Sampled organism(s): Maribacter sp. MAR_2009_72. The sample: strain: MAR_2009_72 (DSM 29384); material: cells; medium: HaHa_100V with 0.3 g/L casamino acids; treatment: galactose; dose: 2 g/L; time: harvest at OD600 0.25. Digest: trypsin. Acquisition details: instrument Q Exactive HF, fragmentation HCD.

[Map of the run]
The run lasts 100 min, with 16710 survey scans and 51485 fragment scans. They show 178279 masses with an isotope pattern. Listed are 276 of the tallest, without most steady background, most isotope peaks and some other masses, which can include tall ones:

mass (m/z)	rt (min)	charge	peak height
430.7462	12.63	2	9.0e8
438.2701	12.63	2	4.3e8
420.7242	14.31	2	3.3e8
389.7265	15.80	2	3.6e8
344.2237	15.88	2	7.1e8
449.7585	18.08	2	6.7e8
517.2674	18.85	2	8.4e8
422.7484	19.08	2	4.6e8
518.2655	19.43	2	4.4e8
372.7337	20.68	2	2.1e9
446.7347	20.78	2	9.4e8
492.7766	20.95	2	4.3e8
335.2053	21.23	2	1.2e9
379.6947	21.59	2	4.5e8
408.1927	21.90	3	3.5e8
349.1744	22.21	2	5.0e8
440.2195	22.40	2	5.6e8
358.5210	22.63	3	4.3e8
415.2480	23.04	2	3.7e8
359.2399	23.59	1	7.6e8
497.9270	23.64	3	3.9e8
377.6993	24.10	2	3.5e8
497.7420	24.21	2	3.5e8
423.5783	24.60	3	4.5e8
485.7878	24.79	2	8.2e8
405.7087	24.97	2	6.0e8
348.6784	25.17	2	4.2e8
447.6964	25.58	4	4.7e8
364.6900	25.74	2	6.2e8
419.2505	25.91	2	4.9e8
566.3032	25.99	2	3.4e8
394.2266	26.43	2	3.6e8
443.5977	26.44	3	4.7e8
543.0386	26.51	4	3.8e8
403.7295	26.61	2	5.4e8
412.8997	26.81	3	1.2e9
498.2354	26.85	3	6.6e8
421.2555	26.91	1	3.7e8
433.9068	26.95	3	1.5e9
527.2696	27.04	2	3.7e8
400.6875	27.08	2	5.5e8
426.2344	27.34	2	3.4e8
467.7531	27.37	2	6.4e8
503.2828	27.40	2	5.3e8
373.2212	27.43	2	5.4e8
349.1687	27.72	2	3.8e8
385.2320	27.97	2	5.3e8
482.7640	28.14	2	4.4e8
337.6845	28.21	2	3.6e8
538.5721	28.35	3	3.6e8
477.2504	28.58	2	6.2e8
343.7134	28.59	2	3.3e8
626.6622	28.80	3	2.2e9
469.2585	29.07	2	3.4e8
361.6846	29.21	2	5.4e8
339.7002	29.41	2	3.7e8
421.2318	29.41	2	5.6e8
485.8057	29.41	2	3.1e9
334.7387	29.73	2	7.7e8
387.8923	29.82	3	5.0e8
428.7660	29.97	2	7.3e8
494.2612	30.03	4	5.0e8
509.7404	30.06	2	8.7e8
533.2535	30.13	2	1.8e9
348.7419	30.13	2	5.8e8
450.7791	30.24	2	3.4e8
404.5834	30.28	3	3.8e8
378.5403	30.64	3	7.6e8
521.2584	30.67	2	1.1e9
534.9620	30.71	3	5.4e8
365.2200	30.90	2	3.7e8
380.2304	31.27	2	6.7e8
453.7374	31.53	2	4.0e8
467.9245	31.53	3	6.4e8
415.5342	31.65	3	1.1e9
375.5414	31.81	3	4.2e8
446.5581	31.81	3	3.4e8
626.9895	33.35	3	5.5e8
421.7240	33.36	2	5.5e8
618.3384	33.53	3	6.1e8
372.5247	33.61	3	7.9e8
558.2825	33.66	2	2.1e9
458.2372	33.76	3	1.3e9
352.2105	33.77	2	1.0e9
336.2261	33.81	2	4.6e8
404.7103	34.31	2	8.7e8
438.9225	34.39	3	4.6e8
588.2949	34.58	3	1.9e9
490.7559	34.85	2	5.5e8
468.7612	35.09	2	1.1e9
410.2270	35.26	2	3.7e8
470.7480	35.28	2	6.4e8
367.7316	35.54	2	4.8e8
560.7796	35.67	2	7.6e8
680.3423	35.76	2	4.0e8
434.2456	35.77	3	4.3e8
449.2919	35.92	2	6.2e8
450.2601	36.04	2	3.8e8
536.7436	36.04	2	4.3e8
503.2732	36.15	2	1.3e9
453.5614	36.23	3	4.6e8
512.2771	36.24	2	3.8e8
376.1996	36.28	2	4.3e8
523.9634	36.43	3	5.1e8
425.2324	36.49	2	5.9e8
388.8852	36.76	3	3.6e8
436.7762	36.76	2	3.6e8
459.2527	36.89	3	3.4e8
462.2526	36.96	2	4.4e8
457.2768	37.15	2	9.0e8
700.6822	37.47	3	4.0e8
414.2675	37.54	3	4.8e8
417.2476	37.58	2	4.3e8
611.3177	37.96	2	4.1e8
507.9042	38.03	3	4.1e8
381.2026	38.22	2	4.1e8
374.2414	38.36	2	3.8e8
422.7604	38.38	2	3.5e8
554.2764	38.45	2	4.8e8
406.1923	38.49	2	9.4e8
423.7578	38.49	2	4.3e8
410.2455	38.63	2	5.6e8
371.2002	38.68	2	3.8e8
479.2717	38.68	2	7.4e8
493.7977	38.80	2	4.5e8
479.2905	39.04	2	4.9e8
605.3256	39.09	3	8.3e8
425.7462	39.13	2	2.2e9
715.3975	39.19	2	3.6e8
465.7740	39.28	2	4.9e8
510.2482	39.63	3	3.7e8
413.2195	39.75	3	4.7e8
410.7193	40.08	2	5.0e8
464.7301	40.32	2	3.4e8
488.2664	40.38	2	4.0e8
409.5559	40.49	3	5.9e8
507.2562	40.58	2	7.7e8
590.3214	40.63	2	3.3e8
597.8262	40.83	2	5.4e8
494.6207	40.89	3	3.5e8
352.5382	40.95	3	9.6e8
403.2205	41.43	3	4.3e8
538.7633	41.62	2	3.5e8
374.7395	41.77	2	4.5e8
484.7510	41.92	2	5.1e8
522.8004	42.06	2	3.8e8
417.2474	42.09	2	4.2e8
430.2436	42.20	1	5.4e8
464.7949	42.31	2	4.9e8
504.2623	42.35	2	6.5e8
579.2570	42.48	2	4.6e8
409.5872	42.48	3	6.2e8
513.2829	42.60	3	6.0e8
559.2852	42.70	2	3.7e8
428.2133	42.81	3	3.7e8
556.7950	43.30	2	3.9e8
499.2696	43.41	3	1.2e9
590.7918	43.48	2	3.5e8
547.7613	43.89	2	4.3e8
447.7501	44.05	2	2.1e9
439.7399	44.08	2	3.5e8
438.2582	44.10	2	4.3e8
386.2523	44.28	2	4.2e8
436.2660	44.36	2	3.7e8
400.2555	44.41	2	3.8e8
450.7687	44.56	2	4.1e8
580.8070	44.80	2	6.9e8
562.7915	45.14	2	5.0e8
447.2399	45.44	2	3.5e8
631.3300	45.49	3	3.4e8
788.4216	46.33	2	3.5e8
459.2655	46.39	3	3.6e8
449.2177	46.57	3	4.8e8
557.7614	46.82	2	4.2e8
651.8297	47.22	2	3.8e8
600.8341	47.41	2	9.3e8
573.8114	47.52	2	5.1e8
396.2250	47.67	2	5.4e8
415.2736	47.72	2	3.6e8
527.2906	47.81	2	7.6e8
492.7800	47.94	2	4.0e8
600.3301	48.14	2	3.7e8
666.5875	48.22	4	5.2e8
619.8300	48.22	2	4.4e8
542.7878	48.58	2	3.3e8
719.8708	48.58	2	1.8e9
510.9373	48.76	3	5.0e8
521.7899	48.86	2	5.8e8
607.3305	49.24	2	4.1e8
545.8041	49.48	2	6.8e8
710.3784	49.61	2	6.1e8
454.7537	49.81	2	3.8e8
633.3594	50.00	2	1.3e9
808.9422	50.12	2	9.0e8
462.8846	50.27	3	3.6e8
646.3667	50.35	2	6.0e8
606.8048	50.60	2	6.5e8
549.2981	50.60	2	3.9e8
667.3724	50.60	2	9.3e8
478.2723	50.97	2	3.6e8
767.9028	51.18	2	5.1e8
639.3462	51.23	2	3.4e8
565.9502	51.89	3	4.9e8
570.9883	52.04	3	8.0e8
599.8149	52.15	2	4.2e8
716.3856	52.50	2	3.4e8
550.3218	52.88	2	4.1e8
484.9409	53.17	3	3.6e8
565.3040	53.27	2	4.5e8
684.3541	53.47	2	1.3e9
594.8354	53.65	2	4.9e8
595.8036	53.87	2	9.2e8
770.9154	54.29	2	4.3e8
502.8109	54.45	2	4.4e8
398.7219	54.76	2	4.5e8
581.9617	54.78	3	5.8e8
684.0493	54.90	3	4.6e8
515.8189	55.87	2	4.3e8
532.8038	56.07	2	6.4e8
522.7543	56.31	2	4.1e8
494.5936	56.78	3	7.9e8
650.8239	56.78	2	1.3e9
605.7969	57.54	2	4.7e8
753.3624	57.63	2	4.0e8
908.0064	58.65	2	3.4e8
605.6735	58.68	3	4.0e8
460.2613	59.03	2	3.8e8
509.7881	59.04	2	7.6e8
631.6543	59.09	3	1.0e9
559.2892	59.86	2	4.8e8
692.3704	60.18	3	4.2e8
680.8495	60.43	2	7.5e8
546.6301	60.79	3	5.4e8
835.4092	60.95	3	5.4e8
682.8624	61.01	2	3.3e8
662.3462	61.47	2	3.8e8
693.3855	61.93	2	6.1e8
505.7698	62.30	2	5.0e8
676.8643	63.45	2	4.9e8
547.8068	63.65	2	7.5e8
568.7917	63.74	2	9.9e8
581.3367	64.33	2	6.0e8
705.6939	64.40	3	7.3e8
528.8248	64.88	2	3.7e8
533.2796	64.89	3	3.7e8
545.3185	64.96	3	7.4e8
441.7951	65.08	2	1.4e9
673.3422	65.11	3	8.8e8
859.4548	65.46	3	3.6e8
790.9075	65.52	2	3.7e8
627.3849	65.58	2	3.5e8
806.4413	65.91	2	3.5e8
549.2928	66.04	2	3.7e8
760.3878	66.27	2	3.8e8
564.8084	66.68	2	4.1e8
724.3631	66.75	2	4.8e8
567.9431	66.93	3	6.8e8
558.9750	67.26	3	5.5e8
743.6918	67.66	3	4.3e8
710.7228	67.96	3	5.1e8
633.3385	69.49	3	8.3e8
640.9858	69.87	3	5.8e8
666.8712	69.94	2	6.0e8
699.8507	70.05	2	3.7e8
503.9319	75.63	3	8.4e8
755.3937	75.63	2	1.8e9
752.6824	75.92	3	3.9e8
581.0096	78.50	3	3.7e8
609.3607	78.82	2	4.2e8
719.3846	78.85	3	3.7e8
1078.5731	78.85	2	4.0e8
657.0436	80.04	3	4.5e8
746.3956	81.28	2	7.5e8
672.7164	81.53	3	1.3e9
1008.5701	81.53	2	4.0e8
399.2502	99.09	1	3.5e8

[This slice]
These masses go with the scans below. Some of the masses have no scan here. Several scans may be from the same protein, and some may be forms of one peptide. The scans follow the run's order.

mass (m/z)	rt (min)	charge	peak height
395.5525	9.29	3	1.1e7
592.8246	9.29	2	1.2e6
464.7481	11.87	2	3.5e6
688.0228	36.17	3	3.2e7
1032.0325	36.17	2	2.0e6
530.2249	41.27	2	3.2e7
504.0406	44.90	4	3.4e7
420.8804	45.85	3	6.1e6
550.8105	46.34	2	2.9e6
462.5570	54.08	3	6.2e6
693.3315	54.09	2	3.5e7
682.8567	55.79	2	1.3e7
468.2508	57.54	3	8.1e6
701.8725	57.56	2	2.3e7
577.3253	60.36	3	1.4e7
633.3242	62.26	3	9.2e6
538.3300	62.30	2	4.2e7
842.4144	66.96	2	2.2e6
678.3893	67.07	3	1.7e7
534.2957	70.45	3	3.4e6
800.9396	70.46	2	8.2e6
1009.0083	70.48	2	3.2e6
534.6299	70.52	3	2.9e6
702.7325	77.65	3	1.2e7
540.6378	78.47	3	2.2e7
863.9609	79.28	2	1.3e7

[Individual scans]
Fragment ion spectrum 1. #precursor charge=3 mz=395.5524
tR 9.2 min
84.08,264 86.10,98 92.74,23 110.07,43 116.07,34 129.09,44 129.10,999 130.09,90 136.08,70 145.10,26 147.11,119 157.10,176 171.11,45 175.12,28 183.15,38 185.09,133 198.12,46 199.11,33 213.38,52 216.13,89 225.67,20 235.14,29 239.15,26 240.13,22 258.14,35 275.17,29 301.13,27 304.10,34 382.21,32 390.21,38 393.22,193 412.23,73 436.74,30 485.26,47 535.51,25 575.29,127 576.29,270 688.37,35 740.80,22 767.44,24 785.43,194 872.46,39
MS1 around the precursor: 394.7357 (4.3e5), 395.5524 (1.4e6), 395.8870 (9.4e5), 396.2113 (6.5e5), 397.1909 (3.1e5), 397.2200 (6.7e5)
Fragment ions:
129.10  y(1)-H2O
84.08  immonium K-NH3
785.43  y(6)
393.22  y(6)(2+)
157.10  b(3)(2+)
185.09  internal PS
575.29  y(4)
147.11  y(1)
86.10  immonium L/I
130.09  y(1)-NH3
216.13  b(2)
412.23  y(3)
136.08  immonium Y
485.26  y(8)(2+)
198.12  b(2)-H2O
110.07  immonium H
872.46  y(7)
258.14  y(2)-NH3
688.37  y(5)
199.11  b(2)-NH3
382.21  b(4)-H2O
436.74  y(7)(2+)
275.17  y(2)
301.13  internal YH
240.13  b(5)-H2O(2+)
First choice: SKPSPIYHQK (prob. 0.99)
Protein: 3-hydroxyacyl-CoA dehydrogenase (SAMN05192545_1032, A0ABY0U8C1, Maribacter dokdonensis)

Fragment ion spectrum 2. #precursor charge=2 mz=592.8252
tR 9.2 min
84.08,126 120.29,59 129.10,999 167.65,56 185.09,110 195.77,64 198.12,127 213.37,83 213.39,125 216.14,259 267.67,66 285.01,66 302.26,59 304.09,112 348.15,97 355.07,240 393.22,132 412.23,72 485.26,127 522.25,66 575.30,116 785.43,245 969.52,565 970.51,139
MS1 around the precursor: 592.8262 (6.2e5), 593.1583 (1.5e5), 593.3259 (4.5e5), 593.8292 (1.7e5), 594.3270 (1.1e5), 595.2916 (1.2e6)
The same neutral mass as scan 1, in a different charge state and at about the same time. The peaks in common include scan 1's b(2), y(3), y(4), y(6), y(6)(2+) and y(8)(2+).
Fragment ions:
129.10  y(1)-H2O
969.52  y(8)
216.14  b(2)
785.43  y(6)
393.22  y(6)(2+)
485.26  y(8)(2+)
198.12  b(2)-H2O
84.08  immonium K-NH3
575.30  y(4)
412.23  y(3)
First choice: SKPSPIYHQK (prob. 0.90)
Protein: 3-hydroxyacyl-CoA dehydrogenase (SAMN05192545_1032, A0ABY0U8C1, Maribacter dokdonensis)

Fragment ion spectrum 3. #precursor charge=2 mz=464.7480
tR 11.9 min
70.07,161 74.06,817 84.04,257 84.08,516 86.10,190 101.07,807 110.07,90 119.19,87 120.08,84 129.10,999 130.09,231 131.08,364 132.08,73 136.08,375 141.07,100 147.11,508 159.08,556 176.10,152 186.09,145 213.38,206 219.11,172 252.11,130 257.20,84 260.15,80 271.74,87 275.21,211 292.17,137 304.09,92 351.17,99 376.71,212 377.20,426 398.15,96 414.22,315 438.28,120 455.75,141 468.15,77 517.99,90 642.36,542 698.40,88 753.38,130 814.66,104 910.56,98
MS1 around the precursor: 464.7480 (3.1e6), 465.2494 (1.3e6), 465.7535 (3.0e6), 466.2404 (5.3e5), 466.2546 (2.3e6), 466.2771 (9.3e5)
Fragment ions:
129.10  y(1)-H2O
74.06  a(1)
101.07  immonium Q
159.08  b(2)
642.36  y(5)
84.08  immonium K-NH3
147.11  y(1)
377.20  y(6)-NH3(2+)
136.08  immonium Y
131.08  a(2)
414.22  y(7)(2+)
84.04  immonium Q-NH3
130.09  y(1)-NH3
275.21  y(2)
186.09  internal GQ
455.75  p-H2O(2+)
292.17  internal YK
141.07  b(2)-H2O
257.20  y(2)-H2O
120.08  immonium F
132.08  a(2) 13C
First choice: TGQGFYKK (prob. 0.99)
Protein: 3-hydroxyacyl-CoA dehydrogenase (SAMN05192545_1032, A0ABY0U8C1, Maribacter dokdonensis)

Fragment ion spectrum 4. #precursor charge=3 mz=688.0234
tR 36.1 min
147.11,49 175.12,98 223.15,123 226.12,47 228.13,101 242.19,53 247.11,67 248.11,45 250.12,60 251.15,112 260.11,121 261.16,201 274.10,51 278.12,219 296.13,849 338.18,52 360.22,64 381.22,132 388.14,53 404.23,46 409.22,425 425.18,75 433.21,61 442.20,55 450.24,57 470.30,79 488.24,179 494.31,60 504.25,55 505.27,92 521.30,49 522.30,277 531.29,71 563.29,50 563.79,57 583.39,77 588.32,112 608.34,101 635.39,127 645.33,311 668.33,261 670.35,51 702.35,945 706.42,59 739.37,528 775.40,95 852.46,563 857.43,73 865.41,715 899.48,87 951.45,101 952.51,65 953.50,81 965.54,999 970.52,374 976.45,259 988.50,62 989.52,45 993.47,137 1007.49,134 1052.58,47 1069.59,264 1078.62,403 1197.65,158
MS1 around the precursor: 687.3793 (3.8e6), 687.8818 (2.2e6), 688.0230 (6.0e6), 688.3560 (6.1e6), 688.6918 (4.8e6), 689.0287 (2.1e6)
Fragment ions:
702.35  y(8)
865.41  y(9)
970.52  b(9)
645.33  y(7)
1069.59  b(10)
976.45  y(10)-NH3
261.16  y(2)
1197.65  b(11)
993.47  y(10)
899.48  b(8)
953.50  b(9)-NH3
470.30  b(4)
583.39  b(5)
531.29  y(5)
952.51  b(9)-H2O
360.22  y(3)
433.21  y(9)(2+)
450.24  b(8)(2+)
242.19  b(2)
388.14  internal NSDA
274.10  internal SDA
147.11  y(1)
First choice: LKEVLNSDAVQYGGGGNVNK (prob. 0.99)
Further peaks fit a co-eluting peptide: ASHILLAYTGATR [z=2] - y(1) 175.12, b(3) 296.13, y(4) 404.23, b(4) 409.22, y(5) 505.27, b(5) 522.30, b(6) 635.39, y(6) 668.33, b(7) 706.42, y(7) 739.37, y(8) 852.46, y(9) 965.54, y(10) 1078.62

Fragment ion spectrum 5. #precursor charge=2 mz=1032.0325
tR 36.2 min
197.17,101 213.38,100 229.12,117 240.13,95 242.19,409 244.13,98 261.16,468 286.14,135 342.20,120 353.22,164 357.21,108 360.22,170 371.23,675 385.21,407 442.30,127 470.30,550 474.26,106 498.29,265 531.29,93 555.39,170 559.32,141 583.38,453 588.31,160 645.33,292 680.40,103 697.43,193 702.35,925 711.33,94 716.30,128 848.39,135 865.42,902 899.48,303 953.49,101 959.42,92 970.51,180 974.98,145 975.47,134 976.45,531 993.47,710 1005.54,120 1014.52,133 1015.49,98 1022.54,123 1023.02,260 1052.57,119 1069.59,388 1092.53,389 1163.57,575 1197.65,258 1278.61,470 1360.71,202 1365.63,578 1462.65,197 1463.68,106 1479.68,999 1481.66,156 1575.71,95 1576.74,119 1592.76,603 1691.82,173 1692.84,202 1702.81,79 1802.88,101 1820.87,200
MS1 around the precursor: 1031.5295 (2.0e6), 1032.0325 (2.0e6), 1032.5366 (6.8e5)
Fragment ions:
1479.68  y(15)
702.35  y(8)
865.42  y(9)
993.47  y(10)
371.23  b(3)
1592.76  y(16)
1365.63  y(14)
1163.57  y(12)
470.30  b(4)
976.45  y(10)-NH3
1278.61  y(13)
261.16  y(2)
583.38  b(5)
242.19  b(2)
1092.53  y(11)
1069.59  b(10)
899.48  b(8)
645.33  y(7)
1023.02  p-NH3(2+)
1197.65  b(11)
1360.71  b(12)
1820.87  y(18)
1462.65  y(15)-NH3
697.43  b(6)
970.51  b(9)
1691.82  y(17)
360.22  y(3)
555.39  a(5)
353.22  b(3)-H2O
588.31  y(6)
974.98  y(19)(2+)
286.14  internal DAV
848.39  y(9)-NH3
442.30  a(4)
342.20  internal EVL
1052.57  b(10)-NH3
229.12  internal EV
357.21  internal KEV
474.26  y(4)
680.40  b(6)-NH3
1802.88  y(18)-H2O
953.49  b(9)-NH3
244.13  y(2)-NH3
531.29  y(5)
1702.81  b(17)
First choice: LKEVLNSDAVQYGGGGNVNK as its M+1 isotope (prob. 0.99)

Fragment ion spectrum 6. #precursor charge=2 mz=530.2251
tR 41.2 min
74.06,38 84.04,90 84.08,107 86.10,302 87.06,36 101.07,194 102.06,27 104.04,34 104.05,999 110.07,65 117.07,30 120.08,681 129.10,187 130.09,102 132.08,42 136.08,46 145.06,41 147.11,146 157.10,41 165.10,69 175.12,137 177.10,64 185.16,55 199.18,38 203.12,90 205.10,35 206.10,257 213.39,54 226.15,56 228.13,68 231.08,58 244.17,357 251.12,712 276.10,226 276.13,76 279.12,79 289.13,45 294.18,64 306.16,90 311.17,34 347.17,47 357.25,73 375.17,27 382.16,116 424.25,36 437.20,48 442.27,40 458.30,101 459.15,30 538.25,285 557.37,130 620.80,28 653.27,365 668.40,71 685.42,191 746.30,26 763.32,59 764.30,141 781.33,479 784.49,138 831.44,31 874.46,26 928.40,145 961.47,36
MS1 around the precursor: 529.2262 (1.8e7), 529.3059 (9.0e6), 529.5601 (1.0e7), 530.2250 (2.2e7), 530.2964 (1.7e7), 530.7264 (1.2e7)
Fragment ions:
104.05  immonium M
251.12  a(2)
120.08  immonium F
781.33  y(6)
653.27  y(5)
538.25  y(4)
101.07  immonium Q
928.40  y(7)
764.30  y(6)-NH3
175.12  y(1)
382.16  y(6)-H2O(2+)
306.16  y(2)
84.04  immonium Q-NH3
279.12  b(2)
276.13  internal FQ
763.32  y(6)-H2O
437.20  y(3)
289.13  y(2)-NH3
74.06  immonium T
First choice: MFQDTMMR (prob. 0.99)
Protein: 3-hydroxyacyl-CoA dehydrogenase (SAMN05192545_1032, A0ABY0U8C1, Maribacter dokdonensis)

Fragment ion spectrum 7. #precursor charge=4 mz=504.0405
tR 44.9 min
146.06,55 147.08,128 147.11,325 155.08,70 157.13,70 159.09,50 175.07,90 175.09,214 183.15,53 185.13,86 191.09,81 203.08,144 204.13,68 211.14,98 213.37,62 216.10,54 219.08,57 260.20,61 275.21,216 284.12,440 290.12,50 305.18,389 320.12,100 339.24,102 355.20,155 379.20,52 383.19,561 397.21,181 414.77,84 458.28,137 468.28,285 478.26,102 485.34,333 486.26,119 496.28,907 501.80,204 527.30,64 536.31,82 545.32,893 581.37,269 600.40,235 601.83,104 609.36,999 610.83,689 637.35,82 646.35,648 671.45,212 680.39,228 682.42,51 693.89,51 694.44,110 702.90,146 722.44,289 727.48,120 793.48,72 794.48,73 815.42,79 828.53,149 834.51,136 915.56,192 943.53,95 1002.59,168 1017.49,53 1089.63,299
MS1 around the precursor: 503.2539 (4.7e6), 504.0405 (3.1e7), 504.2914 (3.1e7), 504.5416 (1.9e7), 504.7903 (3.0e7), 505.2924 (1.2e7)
Fragment ions:
609.36  b(6)
496.28  b(5)
545.32  y(10)(2+)
610.83  y(11)(2+)
646.35  y(12)(2+)
383.19  internal PGEV
284.12  internal PGE
485.34  y(4)
147.11  y(1)
1089.63  y(10)
722.44  b(7)
468.28  a(5)
581.37  a(6)
175.09  internal AM-CO
501.80  y(9)(2+)
915.56  y(8)
397.21  b(4)
1002.59  y(9)
828.53  y(7)
702.90  y(13)(2+)
203.08  internal AM
458.28  y(8)(2+)
147.08  internal SS-CO
727.48  y(6)
694.44  a(7)
601.83  y(11)-H2O(2+)
339.24  internal PVK(+14.02)
211.14  b(2)
175.07  internal SS
185.13  internal LA
414.77  y(7)(2+)
536.31  y(10)-H2O(2+)
637.35  y(12)-H2O(2+)
191.09  internal MS-CO
794.48  b(8) 13C
793.48  b(8)
155.08  internal PG
157.13  internal LA-CO
219.08  internal MS
216.10  internal TN
183.15  a(2)
379.20  b(4)-H2O
693.89  y(13)-H2O(2+)
290.12  internal AMS
First choice: IPGEVLLAMSSSTNKPVK(+14.02)K (prob. 0.40); else IPGEVLLAMSSSTNK(+14.02)PVKK (prob. 0.15); else anything else (prob. 0.45)
Localization is not certain.

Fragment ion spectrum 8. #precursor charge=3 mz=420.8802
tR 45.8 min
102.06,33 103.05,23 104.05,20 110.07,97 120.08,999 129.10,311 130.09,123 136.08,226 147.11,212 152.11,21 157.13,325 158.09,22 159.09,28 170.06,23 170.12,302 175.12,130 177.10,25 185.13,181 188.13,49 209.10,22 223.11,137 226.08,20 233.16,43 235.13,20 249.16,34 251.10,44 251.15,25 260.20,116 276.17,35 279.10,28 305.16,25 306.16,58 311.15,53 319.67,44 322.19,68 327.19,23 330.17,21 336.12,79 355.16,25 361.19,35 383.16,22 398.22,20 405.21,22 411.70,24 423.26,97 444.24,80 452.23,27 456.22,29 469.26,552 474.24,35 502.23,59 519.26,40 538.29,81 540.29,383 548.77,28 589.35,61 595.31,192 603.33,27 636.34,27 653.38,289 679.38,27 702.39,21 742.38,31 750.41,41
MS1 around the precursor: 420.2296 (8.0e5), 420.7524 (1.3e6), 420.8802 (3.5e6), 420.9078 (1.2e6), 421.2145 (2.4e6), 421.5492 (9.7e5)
Fragment ions:
120.08  immonium F
129.10  y(1)-H2O
136.08  immonium Y
147.11  y(1)
595.31  y(5)
130.09  y(1)-NH3
260.20  y(2)
423.26  y(3)
538.29  y(4)
336.12  internal GDY
502.23  b(4)-NH3
519.26  b(4)
276.17  b(2)
102.06  immonium E
742.38  y(6)
405.21  b(3)
First choice: FKENFGDYLK (prob. 0.99)
Protein: Peptide methionine sulfoxide reductase MsrA (msrA, A0ABU7IXJ1, Maribacter cobaltidurans)

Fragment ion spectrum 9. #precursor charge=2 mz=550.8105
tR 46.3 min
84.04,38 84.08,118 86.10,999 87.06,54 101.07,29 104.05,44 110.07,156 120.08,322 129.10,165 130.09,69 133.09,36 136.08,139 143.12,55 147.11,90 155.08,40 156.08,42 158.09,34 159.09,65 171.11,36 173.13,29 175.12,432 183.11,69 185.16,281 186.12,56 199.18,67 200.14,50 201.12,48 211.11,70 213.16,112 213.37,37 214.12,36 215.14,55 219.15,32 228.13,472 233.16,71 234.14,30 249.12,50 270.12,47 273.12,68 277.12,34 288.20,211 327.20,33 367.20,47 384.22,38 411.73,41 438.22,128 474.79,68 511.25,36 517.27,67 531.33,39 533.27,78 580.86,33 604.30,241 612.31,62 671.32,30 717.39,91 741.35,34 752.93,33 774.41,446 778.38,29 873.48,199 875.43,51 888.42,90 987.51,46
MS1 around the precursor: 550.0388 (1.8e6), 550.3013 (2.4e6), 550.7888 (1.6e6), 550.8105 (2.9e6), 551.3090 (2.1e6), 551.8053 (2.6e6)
Fragment ions:
86.10  immonium L/I
228.13  b(2)
774.41  y(7)
175.12  y(1)
604.30  y(5)
873.48  y(8)
717.39  y(6)
211.11  b(2)-NH3
183.11  internal LS-H2O
273.12  y(2)-NH3
517.27  y(4)
186.12  internal NV-CO
143.12  internal GL-CO
87.06  immonium N
200.14  a(2)
201.12  internal LS
367.20  b(4)-NH3
987.51  y(9)
384.22  b(4)
171.11  internal GL
214.12  internal NV
158.09  y(1)-NH3
327.20  b(3)
173.13  internal LS-CO
First choice: LNVGLSLNDR (prob. 0.90)

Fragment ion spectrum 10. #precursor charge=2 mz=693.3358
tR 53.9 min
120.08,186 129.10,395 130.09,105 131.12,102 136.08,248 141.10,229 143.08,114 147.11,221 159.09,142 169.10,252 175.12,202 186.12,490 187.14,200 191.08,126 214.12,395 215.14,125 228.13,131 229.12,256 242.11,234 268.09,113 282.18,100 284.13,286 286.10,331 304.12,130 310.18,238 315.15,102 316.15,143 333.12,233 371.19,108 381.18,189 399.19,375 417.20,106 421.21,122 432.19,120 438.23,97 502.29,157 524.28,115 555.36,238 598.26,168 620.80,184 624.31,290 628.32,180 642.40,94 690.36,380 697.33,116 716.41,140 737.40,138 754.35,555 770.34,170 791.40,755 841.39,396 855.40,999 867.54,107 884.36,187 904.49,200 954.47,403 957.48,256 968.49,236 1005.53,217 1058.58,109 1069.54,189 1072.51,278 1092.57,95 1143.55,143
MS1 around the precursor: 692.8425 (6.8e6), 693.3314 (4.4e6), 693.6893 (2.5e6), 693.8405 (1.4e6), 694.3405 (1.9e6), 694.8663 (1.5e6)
Fragment ions:
954.47  y(8)
841.39  y(7)
136.08  immonium Y
333.12  b(3)
175.12  y(1)
770.34  y(6)
191.08  a(2)
432.19  b(4)
524.28  y(4)
First choice: SMNVIAMDVYSR (prob. 0.90)

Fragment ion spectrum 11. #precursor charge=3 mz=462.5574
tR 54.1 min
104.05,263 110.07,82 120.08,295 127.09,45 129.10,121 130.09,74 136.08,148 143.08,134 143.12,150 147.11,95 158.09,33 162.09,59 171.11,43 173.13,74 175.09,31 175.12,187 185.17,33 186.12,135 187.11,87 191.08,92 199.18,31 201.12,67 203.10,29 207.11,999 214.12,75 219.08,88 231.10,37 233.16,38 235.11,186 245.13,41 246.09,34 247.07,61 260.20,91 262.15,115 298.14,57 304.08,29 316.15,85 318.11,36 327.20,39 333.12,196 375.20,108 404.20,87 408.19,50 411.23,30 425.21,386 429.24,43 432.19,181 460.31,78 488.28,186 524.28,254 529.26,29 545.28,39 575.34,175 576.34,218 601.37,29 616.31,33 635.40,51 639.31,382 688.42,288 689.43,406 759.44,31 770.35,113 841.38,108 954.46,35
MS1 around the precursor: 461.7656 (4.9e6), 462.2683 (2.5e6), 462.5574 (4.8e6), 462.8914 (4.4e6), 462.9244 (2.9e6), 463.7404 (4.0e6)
Same neutral mass as scan 10, in a different charge state and at about the same time. Shared peaks include that scan's b(3), b(4), y(1), y(4), y(6), y(7) and y(8).
Fragment ions:
425.21  y(3)
639.31  y(5)
104.05  immonium M
524.28  y(4)
333.12  b(3)
175.12  y(1)
432.19  b(4)
136.08  immonium Y
262.15  y(2)
770.35  y(6)
841.38  y(7)
191.08  a(2)
219.08  b(2)
404.20  a(4)
408.19  y(3)-NH3
245.13  y(2)-NH3
327.20  internal NVI
545.28  b(5)
318.11  internal AMD
954.46  y(8)
616.31  b(6)
158.09  y(1)-NH3
First choice: SMNVIAMDVYSR (prob. 0.99)

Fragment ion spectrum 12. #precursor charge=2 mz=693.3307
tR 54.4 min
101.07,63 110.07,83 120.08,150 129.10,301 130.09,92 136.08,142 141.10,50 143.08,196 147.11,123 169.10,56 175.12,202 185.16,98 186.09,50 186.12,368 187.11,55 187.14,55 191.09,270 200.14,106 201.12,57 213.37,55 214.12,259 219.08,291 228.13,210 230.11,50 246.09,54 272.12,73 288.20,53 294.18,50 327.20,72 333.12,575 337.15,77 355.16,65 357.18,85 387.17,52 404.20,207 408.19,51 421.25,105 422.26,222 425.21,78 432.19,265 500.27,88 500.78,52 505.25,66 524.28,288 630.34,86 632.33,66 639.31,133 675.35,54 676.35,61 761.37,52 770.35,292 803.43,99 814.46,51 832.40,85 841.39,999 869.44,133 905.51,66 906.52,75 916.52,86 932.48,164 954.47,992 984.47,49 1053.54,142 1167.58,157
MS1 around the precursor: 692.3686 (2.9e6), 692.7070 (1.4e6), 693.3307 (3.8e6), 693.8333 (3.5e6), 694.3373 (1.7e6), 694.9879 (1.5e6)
Same neutral mass as scan 11, in a different charge state and at about the same time. The peaks in common include scan 11's b(4), y(1), y(3), y(4), y(5), y(6), y(7) and y(8).
Fragment ions:
841.39  y(7)
954.47  y(8)
333.12  b(3)
186.12  internal NV-CO
770.35  y(6)
219.08  b(2)
524.28  y(4)
191.09  a(2)
432.19  b(4)
214.12  internal NV
404.20  a(4)
175.12  y(1)
1167.58  y(10)
136.08  immonium Y
1053.54  y(9)
639.31  y(5)
425.21  y(3)
327.20  internal NVI
246.09  internal MN
408.19  y(3)-NH3
First choice: SMNVIAMDVYSR (prob. 0.99)

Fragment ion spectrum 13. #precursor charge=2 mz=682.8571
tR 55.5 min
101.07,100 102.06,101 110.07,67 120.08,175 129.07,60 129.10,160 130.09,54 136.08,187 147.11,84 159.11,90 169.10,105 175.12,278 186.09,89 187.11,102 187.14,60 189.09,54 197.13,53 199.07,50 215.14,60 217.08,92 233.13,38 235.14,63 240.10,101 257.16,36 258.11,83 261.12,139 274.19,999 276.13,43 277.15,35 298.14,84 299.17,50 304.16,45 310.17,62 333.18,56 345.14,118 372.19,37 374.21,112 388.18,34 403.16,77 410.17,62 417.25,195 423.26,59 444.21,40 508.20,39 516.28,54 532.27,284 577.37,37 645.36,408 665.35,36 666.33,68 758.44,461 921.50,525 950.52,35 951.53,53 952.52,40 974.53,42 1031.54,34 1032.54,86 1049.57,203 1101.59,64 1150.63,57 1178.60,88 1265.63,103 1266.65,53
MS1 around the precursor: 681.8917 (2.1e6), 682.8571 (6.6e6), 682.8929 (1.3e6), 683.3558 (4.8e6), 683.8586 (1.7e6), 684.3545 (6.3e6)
Fragment ions:
921.50  y(7)
758.44  y(6)
645.36  y(5)
532.27  y(4)
175.12  y(1)
1049.57  y(8)
417.25  y(3)
136.08  immonium Y
345.14  internal SEQ
169.10  b(2)-H2O
1265.63  y(10)
187.11  b(2)
240.10  internal EQ-H2O
102.06  immonium E
101.07  immonium Q
217.08  internal SE
159.11  a(2)
1178.60  y(9)
1032.54  y(8)-NH3
298.14  b(3)-H2O
258.11  internal EQ
189.09  internal SE-CO
516.28  y(8)-H2O(2+)
199.07  internal SE-H2O
304.16  y(2)
444.21  b(4)
508.20  internal SEQY
277.15  internal YL
1031.54  y(8)-H2O
First choice: VSEQYLLDLER (prob. 0.99)
Protein: a variant or close relative of 3-hydroxyacyl-CoA dehydrogenase (SAMN05192545_1032, A0ABY0U8C1, Maribacter dokdonensis)

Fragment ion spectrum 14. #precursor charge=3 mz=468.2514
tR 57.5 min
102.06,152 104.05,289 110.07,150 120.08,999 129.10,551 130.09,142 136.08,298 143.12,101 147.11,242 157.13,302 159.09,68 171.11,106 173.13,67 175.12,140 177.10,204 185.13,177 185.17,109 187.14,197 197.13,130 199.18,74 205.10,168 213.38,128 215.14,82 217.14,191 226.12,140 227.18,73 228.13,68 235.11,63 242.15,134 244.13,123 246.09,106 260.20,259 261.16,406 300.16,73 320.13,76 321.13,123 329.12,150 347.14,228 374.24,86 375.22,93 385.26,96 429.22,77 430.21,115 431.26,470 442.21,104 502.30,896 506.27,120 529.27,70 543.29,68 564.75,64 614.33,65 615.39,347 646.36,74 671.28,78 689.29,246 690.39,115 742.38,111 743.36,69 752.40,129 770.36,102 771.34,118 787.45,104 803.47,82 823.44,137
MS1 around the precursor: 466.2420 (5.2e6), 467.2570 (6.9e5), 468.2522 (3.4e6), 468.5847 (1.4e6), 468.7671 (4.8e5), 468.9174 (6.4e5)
Fragment ions:
502.30  y(5)
129.10  y(1)-H2O
431.26  y(4)
261.16  y(2)
615.39  y(6)
104.05  immonium M
689.29  b(7)
147.11  y(1)
347.14  b(3)
130.09  y(1)-NH3
242.15  internal LAG
244.13  y(2)-NH3
246.09  b(2)
442.21  b(4)-H2O
770.36  b(8)-H2O
374.24  y(3)
671.28  b(7)-H2O
228.13  internal IGG
First choice: MNTIGGDVLAGLNK (prob. 0.99)
Protein: 3-hydroxyacyl-CoA dehydrogenase (SAMN05192545_1032, A0ABY0U8C1, Maribacter dokdonensis)
Further peaks fit a co-eluting peptide: LAFVMDLK [z=2] - b(2) 185.13, y(2) 260.20, y(3) 375.22, y(4) 506.27, y(6) 752.40, y(7) 823.44

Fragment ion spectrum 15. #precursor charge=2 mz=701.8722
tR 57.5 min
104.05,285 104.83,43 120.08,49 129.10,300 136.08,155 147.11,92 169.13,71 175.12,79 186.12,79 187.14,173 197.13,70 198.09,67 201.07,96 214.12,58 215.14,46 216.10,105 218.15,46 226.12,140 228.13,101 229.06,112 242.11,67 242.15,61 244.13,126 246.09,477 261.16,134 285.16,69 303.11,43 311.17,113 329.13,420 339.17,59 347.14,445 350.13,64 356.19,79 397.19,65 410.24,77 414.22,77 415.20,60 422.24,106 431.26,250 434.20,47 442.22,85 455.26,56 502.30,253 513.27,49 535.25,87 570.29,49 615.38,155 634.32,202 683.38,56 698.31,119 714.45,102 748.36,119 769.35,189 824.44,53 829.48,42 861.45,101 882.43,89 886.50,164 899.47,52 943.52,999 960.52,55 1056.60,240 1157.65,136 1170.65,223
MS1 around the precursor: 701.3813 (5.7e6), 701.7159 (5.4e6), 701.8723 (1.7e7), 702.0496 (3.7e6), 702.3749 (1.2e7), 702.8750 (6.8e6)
The same neutral mass as scan 14, at another charge and at about the same time. Recurring here: scan 14's b(2), b(3), y(1), y(2), y(4), y(5) and y(6).
Fragment ions:
943.52  y(10)
246.09  b(2)
347.14  b(3)
329.13  b(3)-H2O
129.10  y(1)-H2O
104.05  immonium M
502.30  y(5)
431.26  y(4)
1056.60  y(11)
187.14  internal TI-CO
886.50  y(9)
615.38  y(6)
1157.65  y(12)
261.16  y(2)
244.13  y(2)-NH3
229.06  b(2)-NH3
216.10  internal NT
714.45  y(7)
228.13  internal LN
147.11  y(1)
442.22  b(4)-H2O
356.19  internal AGLN
197.13  internal TI-H2O
285.16  internal GLN
198.09  internal NT-H2O
242.15  internal LAG
215.14  internal TI
829.48  y(8)
First choice: MNTIGGDVLAGLNK (prob. 0.99)
Protein: 3-hydroxyacyl-CoA dehydrogenase (SAMN05192545_1032, A0ABY0U8C1, Maribacter dokdonensis)
Further peaks fit a co-eluting peptide: SATIGSYANQDLIAYTSGDR [z=3] - y(1) 175.12, y(4) 434.20, y(5) 535.25, y(6) 698.31, y(7) 769.35, y(8) 882.43

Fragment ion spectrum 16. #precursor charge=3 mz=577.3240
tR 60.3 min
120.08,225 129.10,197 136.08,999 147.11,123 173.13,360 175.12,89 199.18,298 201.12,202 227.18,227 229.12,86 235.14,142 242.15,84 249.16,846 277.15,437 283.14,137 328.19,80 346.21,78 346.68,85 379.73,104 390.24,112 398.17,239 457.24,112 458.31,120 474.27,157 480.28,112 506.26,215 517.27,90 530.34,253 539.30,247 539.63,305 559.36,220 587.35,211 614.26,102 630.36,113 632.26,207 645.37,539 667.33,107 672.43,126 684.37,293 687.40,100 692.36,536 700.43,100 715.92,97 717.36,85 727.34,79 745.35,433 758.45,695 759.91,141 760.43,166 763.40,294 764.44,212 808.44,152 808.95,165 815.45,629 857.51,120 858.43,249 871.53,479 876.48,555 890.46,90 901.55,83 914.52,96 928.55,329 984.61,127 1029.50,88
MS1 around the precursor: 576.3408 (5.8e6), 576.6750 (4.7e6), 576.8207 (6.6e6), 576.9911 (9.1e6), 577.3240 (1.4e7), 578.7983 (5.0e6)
Fragment ions:
758.45  y(6)
645.37  y(5)
871.53  y(7)
745.35  b(7)
539.63  y(14)(3+) 13C
530.34  y(4)
858.43  b(8)
539.30  y(14)(3+)
398.17  internal PGQD
120.08  immonium F
632.26  internal PGQDSF
129.10  y(1)-H2O
808.95  y(14)(2+) 13C
808.44  y(14)(2+)
759.91  y(13)(2+)
283.14  internal PGQ
147.11  y(1)
379.73  y(6)(2+)
717.36  a(7)
727.34  b(7)-H2O
First choice: IPGQDSFIILDNIRK as its M+1 isotope (prob. 0.99)
Protein: 3-hydroxyacyl-CoA dehydrogenase (SAMN05192545_1032, A0ABY0U8C1, Maribacter dokdonensis)

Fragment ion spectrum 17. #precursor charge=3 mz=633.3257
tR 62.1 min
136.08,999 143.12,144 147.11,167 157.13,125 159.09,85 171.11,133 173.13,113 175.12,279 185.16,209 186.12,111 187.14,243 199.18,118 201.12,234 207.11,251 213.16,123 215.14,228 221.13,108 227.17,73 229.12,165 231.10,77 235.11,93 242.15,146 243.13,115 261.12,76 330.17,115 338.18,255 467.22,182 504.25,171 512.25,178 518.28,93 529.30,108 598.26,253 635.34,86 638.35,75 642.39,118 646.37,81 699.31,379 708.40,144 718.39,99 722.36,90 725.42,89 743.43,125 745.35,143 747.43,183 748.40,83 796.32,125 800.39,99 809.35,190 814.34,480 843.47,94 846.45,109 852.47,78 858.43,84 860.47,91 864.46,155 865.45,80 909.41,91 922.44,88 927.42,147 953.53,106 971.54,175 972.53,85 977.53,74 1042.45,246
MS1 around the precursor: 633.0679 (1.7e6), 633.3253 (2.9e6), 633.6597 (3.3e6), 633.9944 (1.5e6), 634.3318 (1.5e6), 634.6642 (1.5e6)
Fragment ions:
136.08  immonium Y
814.34  y(6)
699.31  y(5)
175.12  y(1)
338.18  y(2)
598.26  y(4)
1042.45  y(8)
187.14  internal LT-CO
201.12  internal LD-CO
215.14  internal LT
467.22  y(3)
971.54  b(9)
229.12  internal LD
927.42  y(7)
743.43  b(7)
796.32  y(6)-H2O
199.18  internal IL-CO
642.39  b(6)
243.13  internal EI
330.17  internal TLD
186.12  b(2)
529.30  b(5)
953.53  b(9)-H2O
909.41  y(7)-H2O
725.42  b(7)-H2O
231.10  internal TE
227.17  internal IL
First choice: GKTEILTLDLDTMEYR (prob. 0.99)
Protein: 3-hydroxyacyl-CoA dehydrogenase (SAMN05192545_1032, A0ABY0U8C1, Maribacter dokdonensis)

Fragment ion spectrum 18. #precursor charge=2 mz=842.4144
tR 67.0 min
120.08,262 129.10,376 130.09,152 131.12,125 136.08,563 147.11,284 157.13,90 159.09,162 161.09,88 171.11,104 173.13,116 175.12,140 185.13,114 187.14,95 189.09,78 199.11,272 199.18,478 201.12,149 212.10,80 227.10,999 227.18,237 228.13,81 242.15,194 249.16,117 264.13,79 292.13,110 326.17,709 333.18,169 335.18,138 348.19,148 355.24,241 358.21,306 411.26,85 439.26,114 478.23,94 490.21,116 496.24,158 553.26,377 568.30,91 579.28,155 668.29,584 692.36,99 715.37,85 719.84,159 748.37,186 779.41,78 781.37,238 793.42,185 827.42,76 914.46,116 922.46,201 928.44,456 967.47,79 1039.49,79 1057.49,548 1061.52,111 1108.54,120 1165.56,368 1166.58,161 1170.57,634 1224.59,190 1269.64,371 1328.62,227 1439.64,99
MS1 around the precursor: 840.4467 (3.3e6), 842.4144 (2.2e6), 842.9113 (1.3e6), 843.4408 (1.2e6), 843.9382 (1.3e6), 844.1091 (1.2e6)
Fragment ions:
326.17  internal PEV
1170.57  y(10)
668.29  y(6)
136.08  immonium Y
1057.49  y(9)
928.44  y(8)
553.26  y(5)
129.10  y(1)-H2O
1269.64  y(11)
147.11  y(1)
120.08  immonium F
781.37  y(7)
748.37  y(13)(2+)
333.18  y(3)
496.24  y(4)
130.09  y(1)-NH3
439.26  internal PEVL
478.23  y(4)-H2O
568.30  internal PEVLE
161.09  a(2)
715.37  internal PEVLEF
1039.49  y(9)-H2O
189.09  b(2)
First choice: TSPEVLEFLN(+0.98)GYGEK (prob. 0.99)
Protein: 3-hydroxyacyl-CoA dehydrogenase (SAMN05192545_1032, A0ABY0U8C1, Maribacter dokdonensis)

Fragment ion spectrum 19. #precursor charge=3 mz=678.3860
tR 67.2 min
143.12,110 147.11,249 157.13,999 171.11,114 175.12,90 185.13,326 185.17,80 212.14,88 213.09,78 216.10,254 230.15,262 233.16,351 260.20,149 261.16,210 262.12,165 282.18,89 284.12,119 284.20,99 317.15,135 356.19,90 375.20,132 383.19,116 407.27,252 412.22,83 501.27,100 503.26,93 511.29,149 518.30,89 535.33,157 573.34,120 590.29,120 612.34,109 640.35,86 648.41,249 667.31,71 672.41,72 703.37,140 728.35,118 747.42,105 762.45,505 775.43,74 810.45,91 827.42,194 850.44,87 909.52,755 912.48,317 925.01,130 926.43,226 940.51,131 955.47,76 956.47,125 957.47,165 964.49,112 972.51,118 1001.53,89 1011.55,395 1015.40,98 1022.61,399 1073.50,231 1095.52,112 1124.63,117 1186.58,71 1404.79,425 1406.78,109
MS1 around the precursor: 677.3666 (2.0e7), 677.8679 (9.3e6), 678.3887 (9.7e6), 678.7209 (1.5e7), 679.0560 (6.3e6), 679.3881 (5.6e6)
Fragment ions:
157.13  a(2)
909.52  y(7)
762.45  y(6)
1404.79  y(12)
1022.61  y(8)
1011.55  b(10)
233.16  internal LF-CO
185.13  b(2)
912.48  b(9)
230.15  internal TK
216.10  internal SQ
407.27  y(3)
147.11  y(1)
648.41  y(5)
261.16  internal LF
262.12  internal FN
535.33  y(4)
260.20  y(2)
317.15  internal SQT
375.20  internal LFN
925.01  y(16)(2+)
284.12  internal PDA
1124.63  b(11)
383.19  b(4)-NH3
171.11  internal AV
143.12  internal AV-CO
612.34  b(6)-NH3
501.27  b(5)
284.20  internal AVL
503.26  internal FNLQ
356.19  internal NLQ
518.30  y(4)-NH3
212.14  internal TK-H2O
412.22  b(8)-H2O(2+)
213.09  internal PD
First choice: AISQTKPDAVLFNLQFLK (prob. 0.99)

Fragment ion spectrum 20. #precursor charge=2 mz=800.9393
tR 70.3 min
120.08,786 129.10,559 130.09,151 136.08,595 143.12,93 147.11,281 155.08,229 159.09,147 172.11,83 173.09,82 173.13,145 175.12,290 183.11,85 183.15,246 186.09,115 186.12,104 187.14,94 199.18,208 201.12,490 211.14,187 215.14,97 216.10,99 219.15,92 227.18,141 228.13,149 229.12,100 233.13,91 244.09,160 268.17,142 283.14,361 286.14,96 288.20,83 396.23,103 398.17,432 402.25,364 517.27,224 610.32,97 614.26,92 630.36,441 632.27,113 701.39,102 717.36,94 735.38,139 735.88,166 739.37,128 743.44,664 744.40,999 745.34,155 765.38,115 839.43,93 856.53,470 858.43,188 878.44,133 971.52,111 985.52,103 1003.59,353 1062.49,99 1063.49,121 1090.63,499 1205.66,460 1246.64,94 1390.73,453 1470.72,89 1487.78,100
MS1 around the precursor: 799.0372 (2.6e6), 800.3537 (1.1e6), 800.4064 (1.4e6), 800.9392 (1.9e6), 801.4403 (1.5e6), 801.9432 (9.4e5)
Fragment ions:
744.40  y(13)(2+)
120.08  immonium F
743.44  y(6)
1090.63  y(9)
201.12  internal LD-CO
856.53  y(7)
1205.66  y(10)
1390.73  y(12)
630.36  y(5)
398.17  internal PGQD
402.25  y(3)
283.14  internal PGQ
1003.59  y(8)
175.12  y(1)
183.15  a(2)
155.08  internal PG
517.27  y(4)
199.18  internal II-CO
858.43  b(8)
211.14  b(2)
735.88  y(13)-NH3(2+)
244.09  internal QD
745.34  b(7)
228.13  internal NI
268.17  b(3)
227.18  internal II
735.38  y(13)-H2O(2+)
186.09  internal GQ
632.27  internal PGQDSF
971.52  b(9)
396.23  b(4)
229.12  internal LD
1487.78  y(13)
216.10  internal QD-CO
717.36  a(7)
288.20  y(2)
First choice: IPGQDSFIILDNIR (prob. 0.99)
Protein: 3-hydroxyacyl-CoA dehydrogenase (SAMN05192545_1032, A0ABY0U8C1, Maribacter dokdonensis)

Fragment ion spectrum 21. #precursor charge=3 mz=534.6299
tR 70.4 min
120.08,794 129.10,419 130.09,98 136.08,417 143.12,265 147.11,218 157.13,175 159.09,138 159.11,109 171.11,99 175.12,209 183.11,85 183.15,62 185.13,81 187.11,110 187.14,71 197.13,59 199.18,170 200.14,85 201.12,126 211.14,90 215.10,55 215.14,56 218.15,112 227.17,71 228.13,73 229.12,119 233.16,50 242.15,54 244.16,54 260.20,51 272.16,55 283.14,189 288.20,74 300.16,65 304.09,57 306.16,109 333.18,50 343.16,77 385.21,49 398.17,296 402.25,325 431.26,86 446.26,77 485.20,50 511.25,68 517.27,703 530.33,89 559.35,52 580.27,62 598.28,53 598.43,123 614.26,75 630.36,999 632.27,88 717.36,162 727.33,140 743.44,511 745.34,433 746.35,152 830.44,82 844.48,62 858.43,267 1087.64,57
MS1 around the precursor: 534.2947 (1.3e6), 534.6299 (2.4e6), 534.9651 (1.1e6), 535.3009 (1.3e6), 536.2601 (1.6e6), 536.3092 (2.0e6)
Fragment ions:
630.36  y(5)
120.08  immonium F
517.27  y(4)
743.44  y(6)
402.25  y(3)
398.17  internal PGQD
858.43  b(8)
175.12  y(1)
283.14  internal PGQ
199.18  internal II-CO
727.33  b(7)-H2O
201.12  internal LD-CO
229.12  internal LD
211.14  b(2)
632.27  internal PGQDSF
200.14  internal NI-CO
830.44  a(8)
343.16  internal LDN
288.20  y(2)
228.13  internal NI
227.17  internal II
511.25  b(5)
183.15  a(2)
580.27  b(6)-H2O
598.28  b(6)
485.20  internal PGQDS
385.21  y(3)-NH3
First choice: IPGQDSFIILDNIR as its M+1 isotope (prob. 0.99)
Protein: 3-hydroxyacyl-CoA dehydrogenase (SAMN05192545_1032, A0ABY0U8C1, Maribacter dokdonensis)

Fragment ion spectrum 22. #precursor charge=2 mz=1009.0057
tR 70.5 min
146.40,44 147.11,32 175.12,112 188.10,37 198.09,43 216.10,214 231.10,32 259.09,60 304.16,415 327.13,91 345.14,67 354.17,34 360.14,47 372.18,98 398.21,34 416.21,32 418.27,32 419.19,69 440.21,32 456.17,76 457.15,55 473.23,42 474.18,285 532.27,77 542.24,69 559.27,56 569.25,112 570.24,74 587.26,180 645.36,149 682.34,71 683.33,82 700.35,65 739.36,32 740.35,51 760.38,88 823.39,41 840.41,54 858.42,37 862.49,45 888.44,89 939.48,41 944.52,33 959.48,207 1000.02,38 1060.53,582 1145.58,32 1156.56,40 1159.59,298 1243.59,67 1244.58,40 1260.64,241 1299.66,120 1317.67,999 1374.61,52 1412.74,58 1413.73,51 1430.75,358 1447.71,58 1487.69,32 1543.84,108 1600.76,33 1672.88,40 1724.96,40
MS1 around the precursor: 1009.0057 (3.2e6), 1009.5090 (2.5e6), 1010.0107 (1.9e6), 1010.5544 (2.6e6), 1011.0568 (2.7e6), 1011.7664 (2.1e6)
Fragment ions:
1317.67  y(12)
1060.53  y(9)
304.16  y(2)
1430.75  y(13)
1159.59  y(10)
474.18  b(4)
1260.64  y(11)
216.10  b(2)
959.48  y(8)
587.26  b(5)
645.36  y(5)
1299.66  y(12)-H2O
569.25  b(5)-H2O
175.12  y(1)
1543.84  y(14)
372.18  internal EEL
327.13  b(3)-H2O
888.44  y(7)
760.38  y(6)
683.33  b(6)-NH3
532.27  y(4)
456.17  b(4)-H2O
570.24  b(5)-NH3
682.34  b(6)-H2O
419.19  y(3)
345.14  b(3)
700.35  b(6)
259.09  internal EE
1412.74  y(13)-H2O
559.27  a(5)
457.15  b(4)-NH3
840.41  b(8)-H2O
1413.73  y(13)-NH3
740.35  b(7)-NH3
360.14  internal TEE
198.09  b(2)-H2O
473.23  internal TEEL
939.48  b(9)-H2O
1672.88  y(15)
1000.02  p-H2O(2+)
858.42  b(8)
188.10  a(2)
354.17  internal EEL-H2O
231.10  internal TE
739.36  b(7)-H2O
First choice: NTEELLGTVTAQDILDER (prob. 0.99)

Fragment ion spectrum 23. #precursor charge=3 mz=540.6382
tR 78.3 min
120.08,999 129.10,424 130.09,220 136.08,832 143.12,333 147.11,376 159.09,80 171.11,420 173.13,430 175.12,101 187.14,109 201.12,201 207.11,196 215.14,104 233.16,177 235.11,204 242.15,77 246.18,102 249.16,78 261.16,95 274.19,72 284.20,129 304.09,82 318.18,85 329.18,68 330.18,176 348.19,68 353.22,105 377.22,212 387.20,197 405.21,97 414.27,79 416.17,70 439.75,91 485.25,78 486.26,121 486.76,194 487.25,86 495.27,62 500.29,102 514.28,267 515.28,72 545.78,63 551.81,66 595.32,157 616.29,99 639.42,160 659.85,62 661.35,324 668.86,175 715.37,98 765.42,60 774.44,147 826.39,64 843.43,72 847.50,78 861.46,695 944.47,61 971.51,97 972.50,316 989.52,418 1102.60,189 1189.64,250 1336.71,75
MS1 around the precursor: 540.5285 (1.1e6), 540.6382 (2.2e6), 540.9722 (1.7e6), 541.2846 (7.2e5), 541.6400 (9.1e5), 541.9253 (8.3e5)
Fragment ions:
120.08  immonium F
861.46  y(7)
173.13  internal SI-CO
129.10  y(1)-H2O
171.11  b(2)
989.52  y(8)
147.11  y(1)
143.12  a(2)
661.35  y(5)
972.50  y(8)-NH3
514.28  y(4)
1189.64  y(10)
130.09  y(1)-NH3
377.22  y(3)
235.11  internal FS
201.12  internal SI
207.11  internal FS-CO
486.76  y(8)-NH3(2+)
1102.60  y(9)
233.16  internal IF-CO
330.18  internal IFS-H2O
668.86  y(11)(2+)
595.32  y(10)(2+)
774.44  y(6)
284.20  b(3)
486.26  y(8)-H2O(2+)
500.29  b(5)-H2O
246.18  y(2)
971.51  y(8)-H2O
405.21  internal GIFS
261.16  internal IF
318.18  internal GIF
485.25  internal SLFH
242.15  internal IQ
1336.71  y(11)
416.17  internal FHM
329.18  internal SIQ
348.19  internal IFS
551.81  y(9)(2+)
659.85  y(11)-H2O(2+)
495.27  y(8)(2+)
First choice: IGIFSIQSLFHMVK (prob. 0.99)
Protein: 3-hydroxyacyl-CoA dehydrogenase (SAMN05192545_1032, A0ABY0U8C1, Maribacter dokdonensis)

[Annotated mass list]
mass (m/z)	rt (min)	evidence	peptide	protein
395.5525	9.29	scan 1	SKPSPIYHQK	3-hydroxyacyl-CoA dehydrogenase (A0ABY0U8C1)
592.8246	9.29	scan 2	SKPSPIYHQK	3-hydroxyacyl-CoA dehydrogenase (A0ABY0U8C1)
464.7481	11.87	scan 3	TGQGFYKK	3-hydroxyacyl-CoA dehydrogenase (A0ABY0U8C1)
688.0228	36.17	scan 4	LKEVLNSDAVQYGGGGNVNK	-
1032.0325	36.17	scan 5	LKEVLNSDAVQYGGGGNVNK as its M+1 isotope	-
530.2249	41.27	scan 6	MFQDTMMR	3-hydroxyacyl-CoA dehydrogenase (A0ABY0U8C1)
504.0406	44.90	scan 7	IPGEVLLAMSSSTNKPVK(+14.02)K (only a guess)	-
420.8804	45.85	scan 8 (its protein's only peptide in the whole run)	FKENFGDYLK	msrA (rests on one peptide)
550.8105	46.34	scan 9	LNVGLSLNDR	-
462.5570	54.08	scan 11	SMNVIAMDVYSR	-
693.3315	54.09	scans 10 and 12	SMNVIAMDVYSR	-
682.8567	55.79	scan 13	VSEQYLLDLER	a variant or close relative of 3-hydroxyacyl-CoA dehydrogenase (A0ABY0U8C1)
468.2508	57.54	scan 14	MNTIGGDVLAGLNK	3-hydroxyacyl-CoA dehydrogenase (A0ABY0U8C1)
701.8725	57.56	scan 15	MNTIGGDVLAGLNK	3-hydroxyacyl-CoA dehydrogenase (A0ABY0U8C1)
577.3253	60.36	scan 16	IPGQDSFIILDNIRK as its M+1 isotope	3-hydroxyacyl-CoA dehydrogenase (A0ABY0U8C1)
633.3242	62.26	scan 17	GKTEILTLDLDTMEYR	3-hydroxyacyl-CoA dehydrogenase (A0ABY0U8C1)
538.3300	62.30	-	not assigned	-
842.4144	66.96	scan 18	TSPEVLEFLN(+0.98)GYGEK	3-hydroxyacyl-CoA dehydrogenase (A0ABY0U8C1)
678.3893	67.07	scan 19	AISQTKPDAVLFNLQFLK	-
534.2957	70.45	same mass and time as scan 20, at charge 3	IPGQDSFIILDNIR	3-hydroxyacyl-CoA dehydrogenase (A0ABY0U8C1)
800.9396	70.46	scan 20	IPGQDSFIILDNIR	3-hydroxyacyl-CoA dehydrogenase (A0ABY0U8C1)
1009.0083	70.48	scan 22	NTEELLGTVTAQDILDER	-
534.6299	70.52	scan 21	IPGQDSFIILDNIR as its M+1 isotope	3-hydroxyacyl-CoA dehydrogenase (A0ABY0U8C1)
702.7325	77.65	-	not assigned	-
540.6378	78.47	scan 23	IGIFSIQSLFHMVK	3-hydroxyacyl-CoA dehydrogenase (A0ABY0U8C1)
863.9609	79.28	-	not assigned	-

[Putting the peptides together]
- Scans 1, 2, 3, 6, 13, 14, 15, 16, 17, 18, 20, 21 and 23: 10 peptides of 3-hydroxyacyl-CoA dehydrogenase (SAMN05192545_1032, A0ABY0U8C1, Maribacter dokdonensis) or of its close relatives.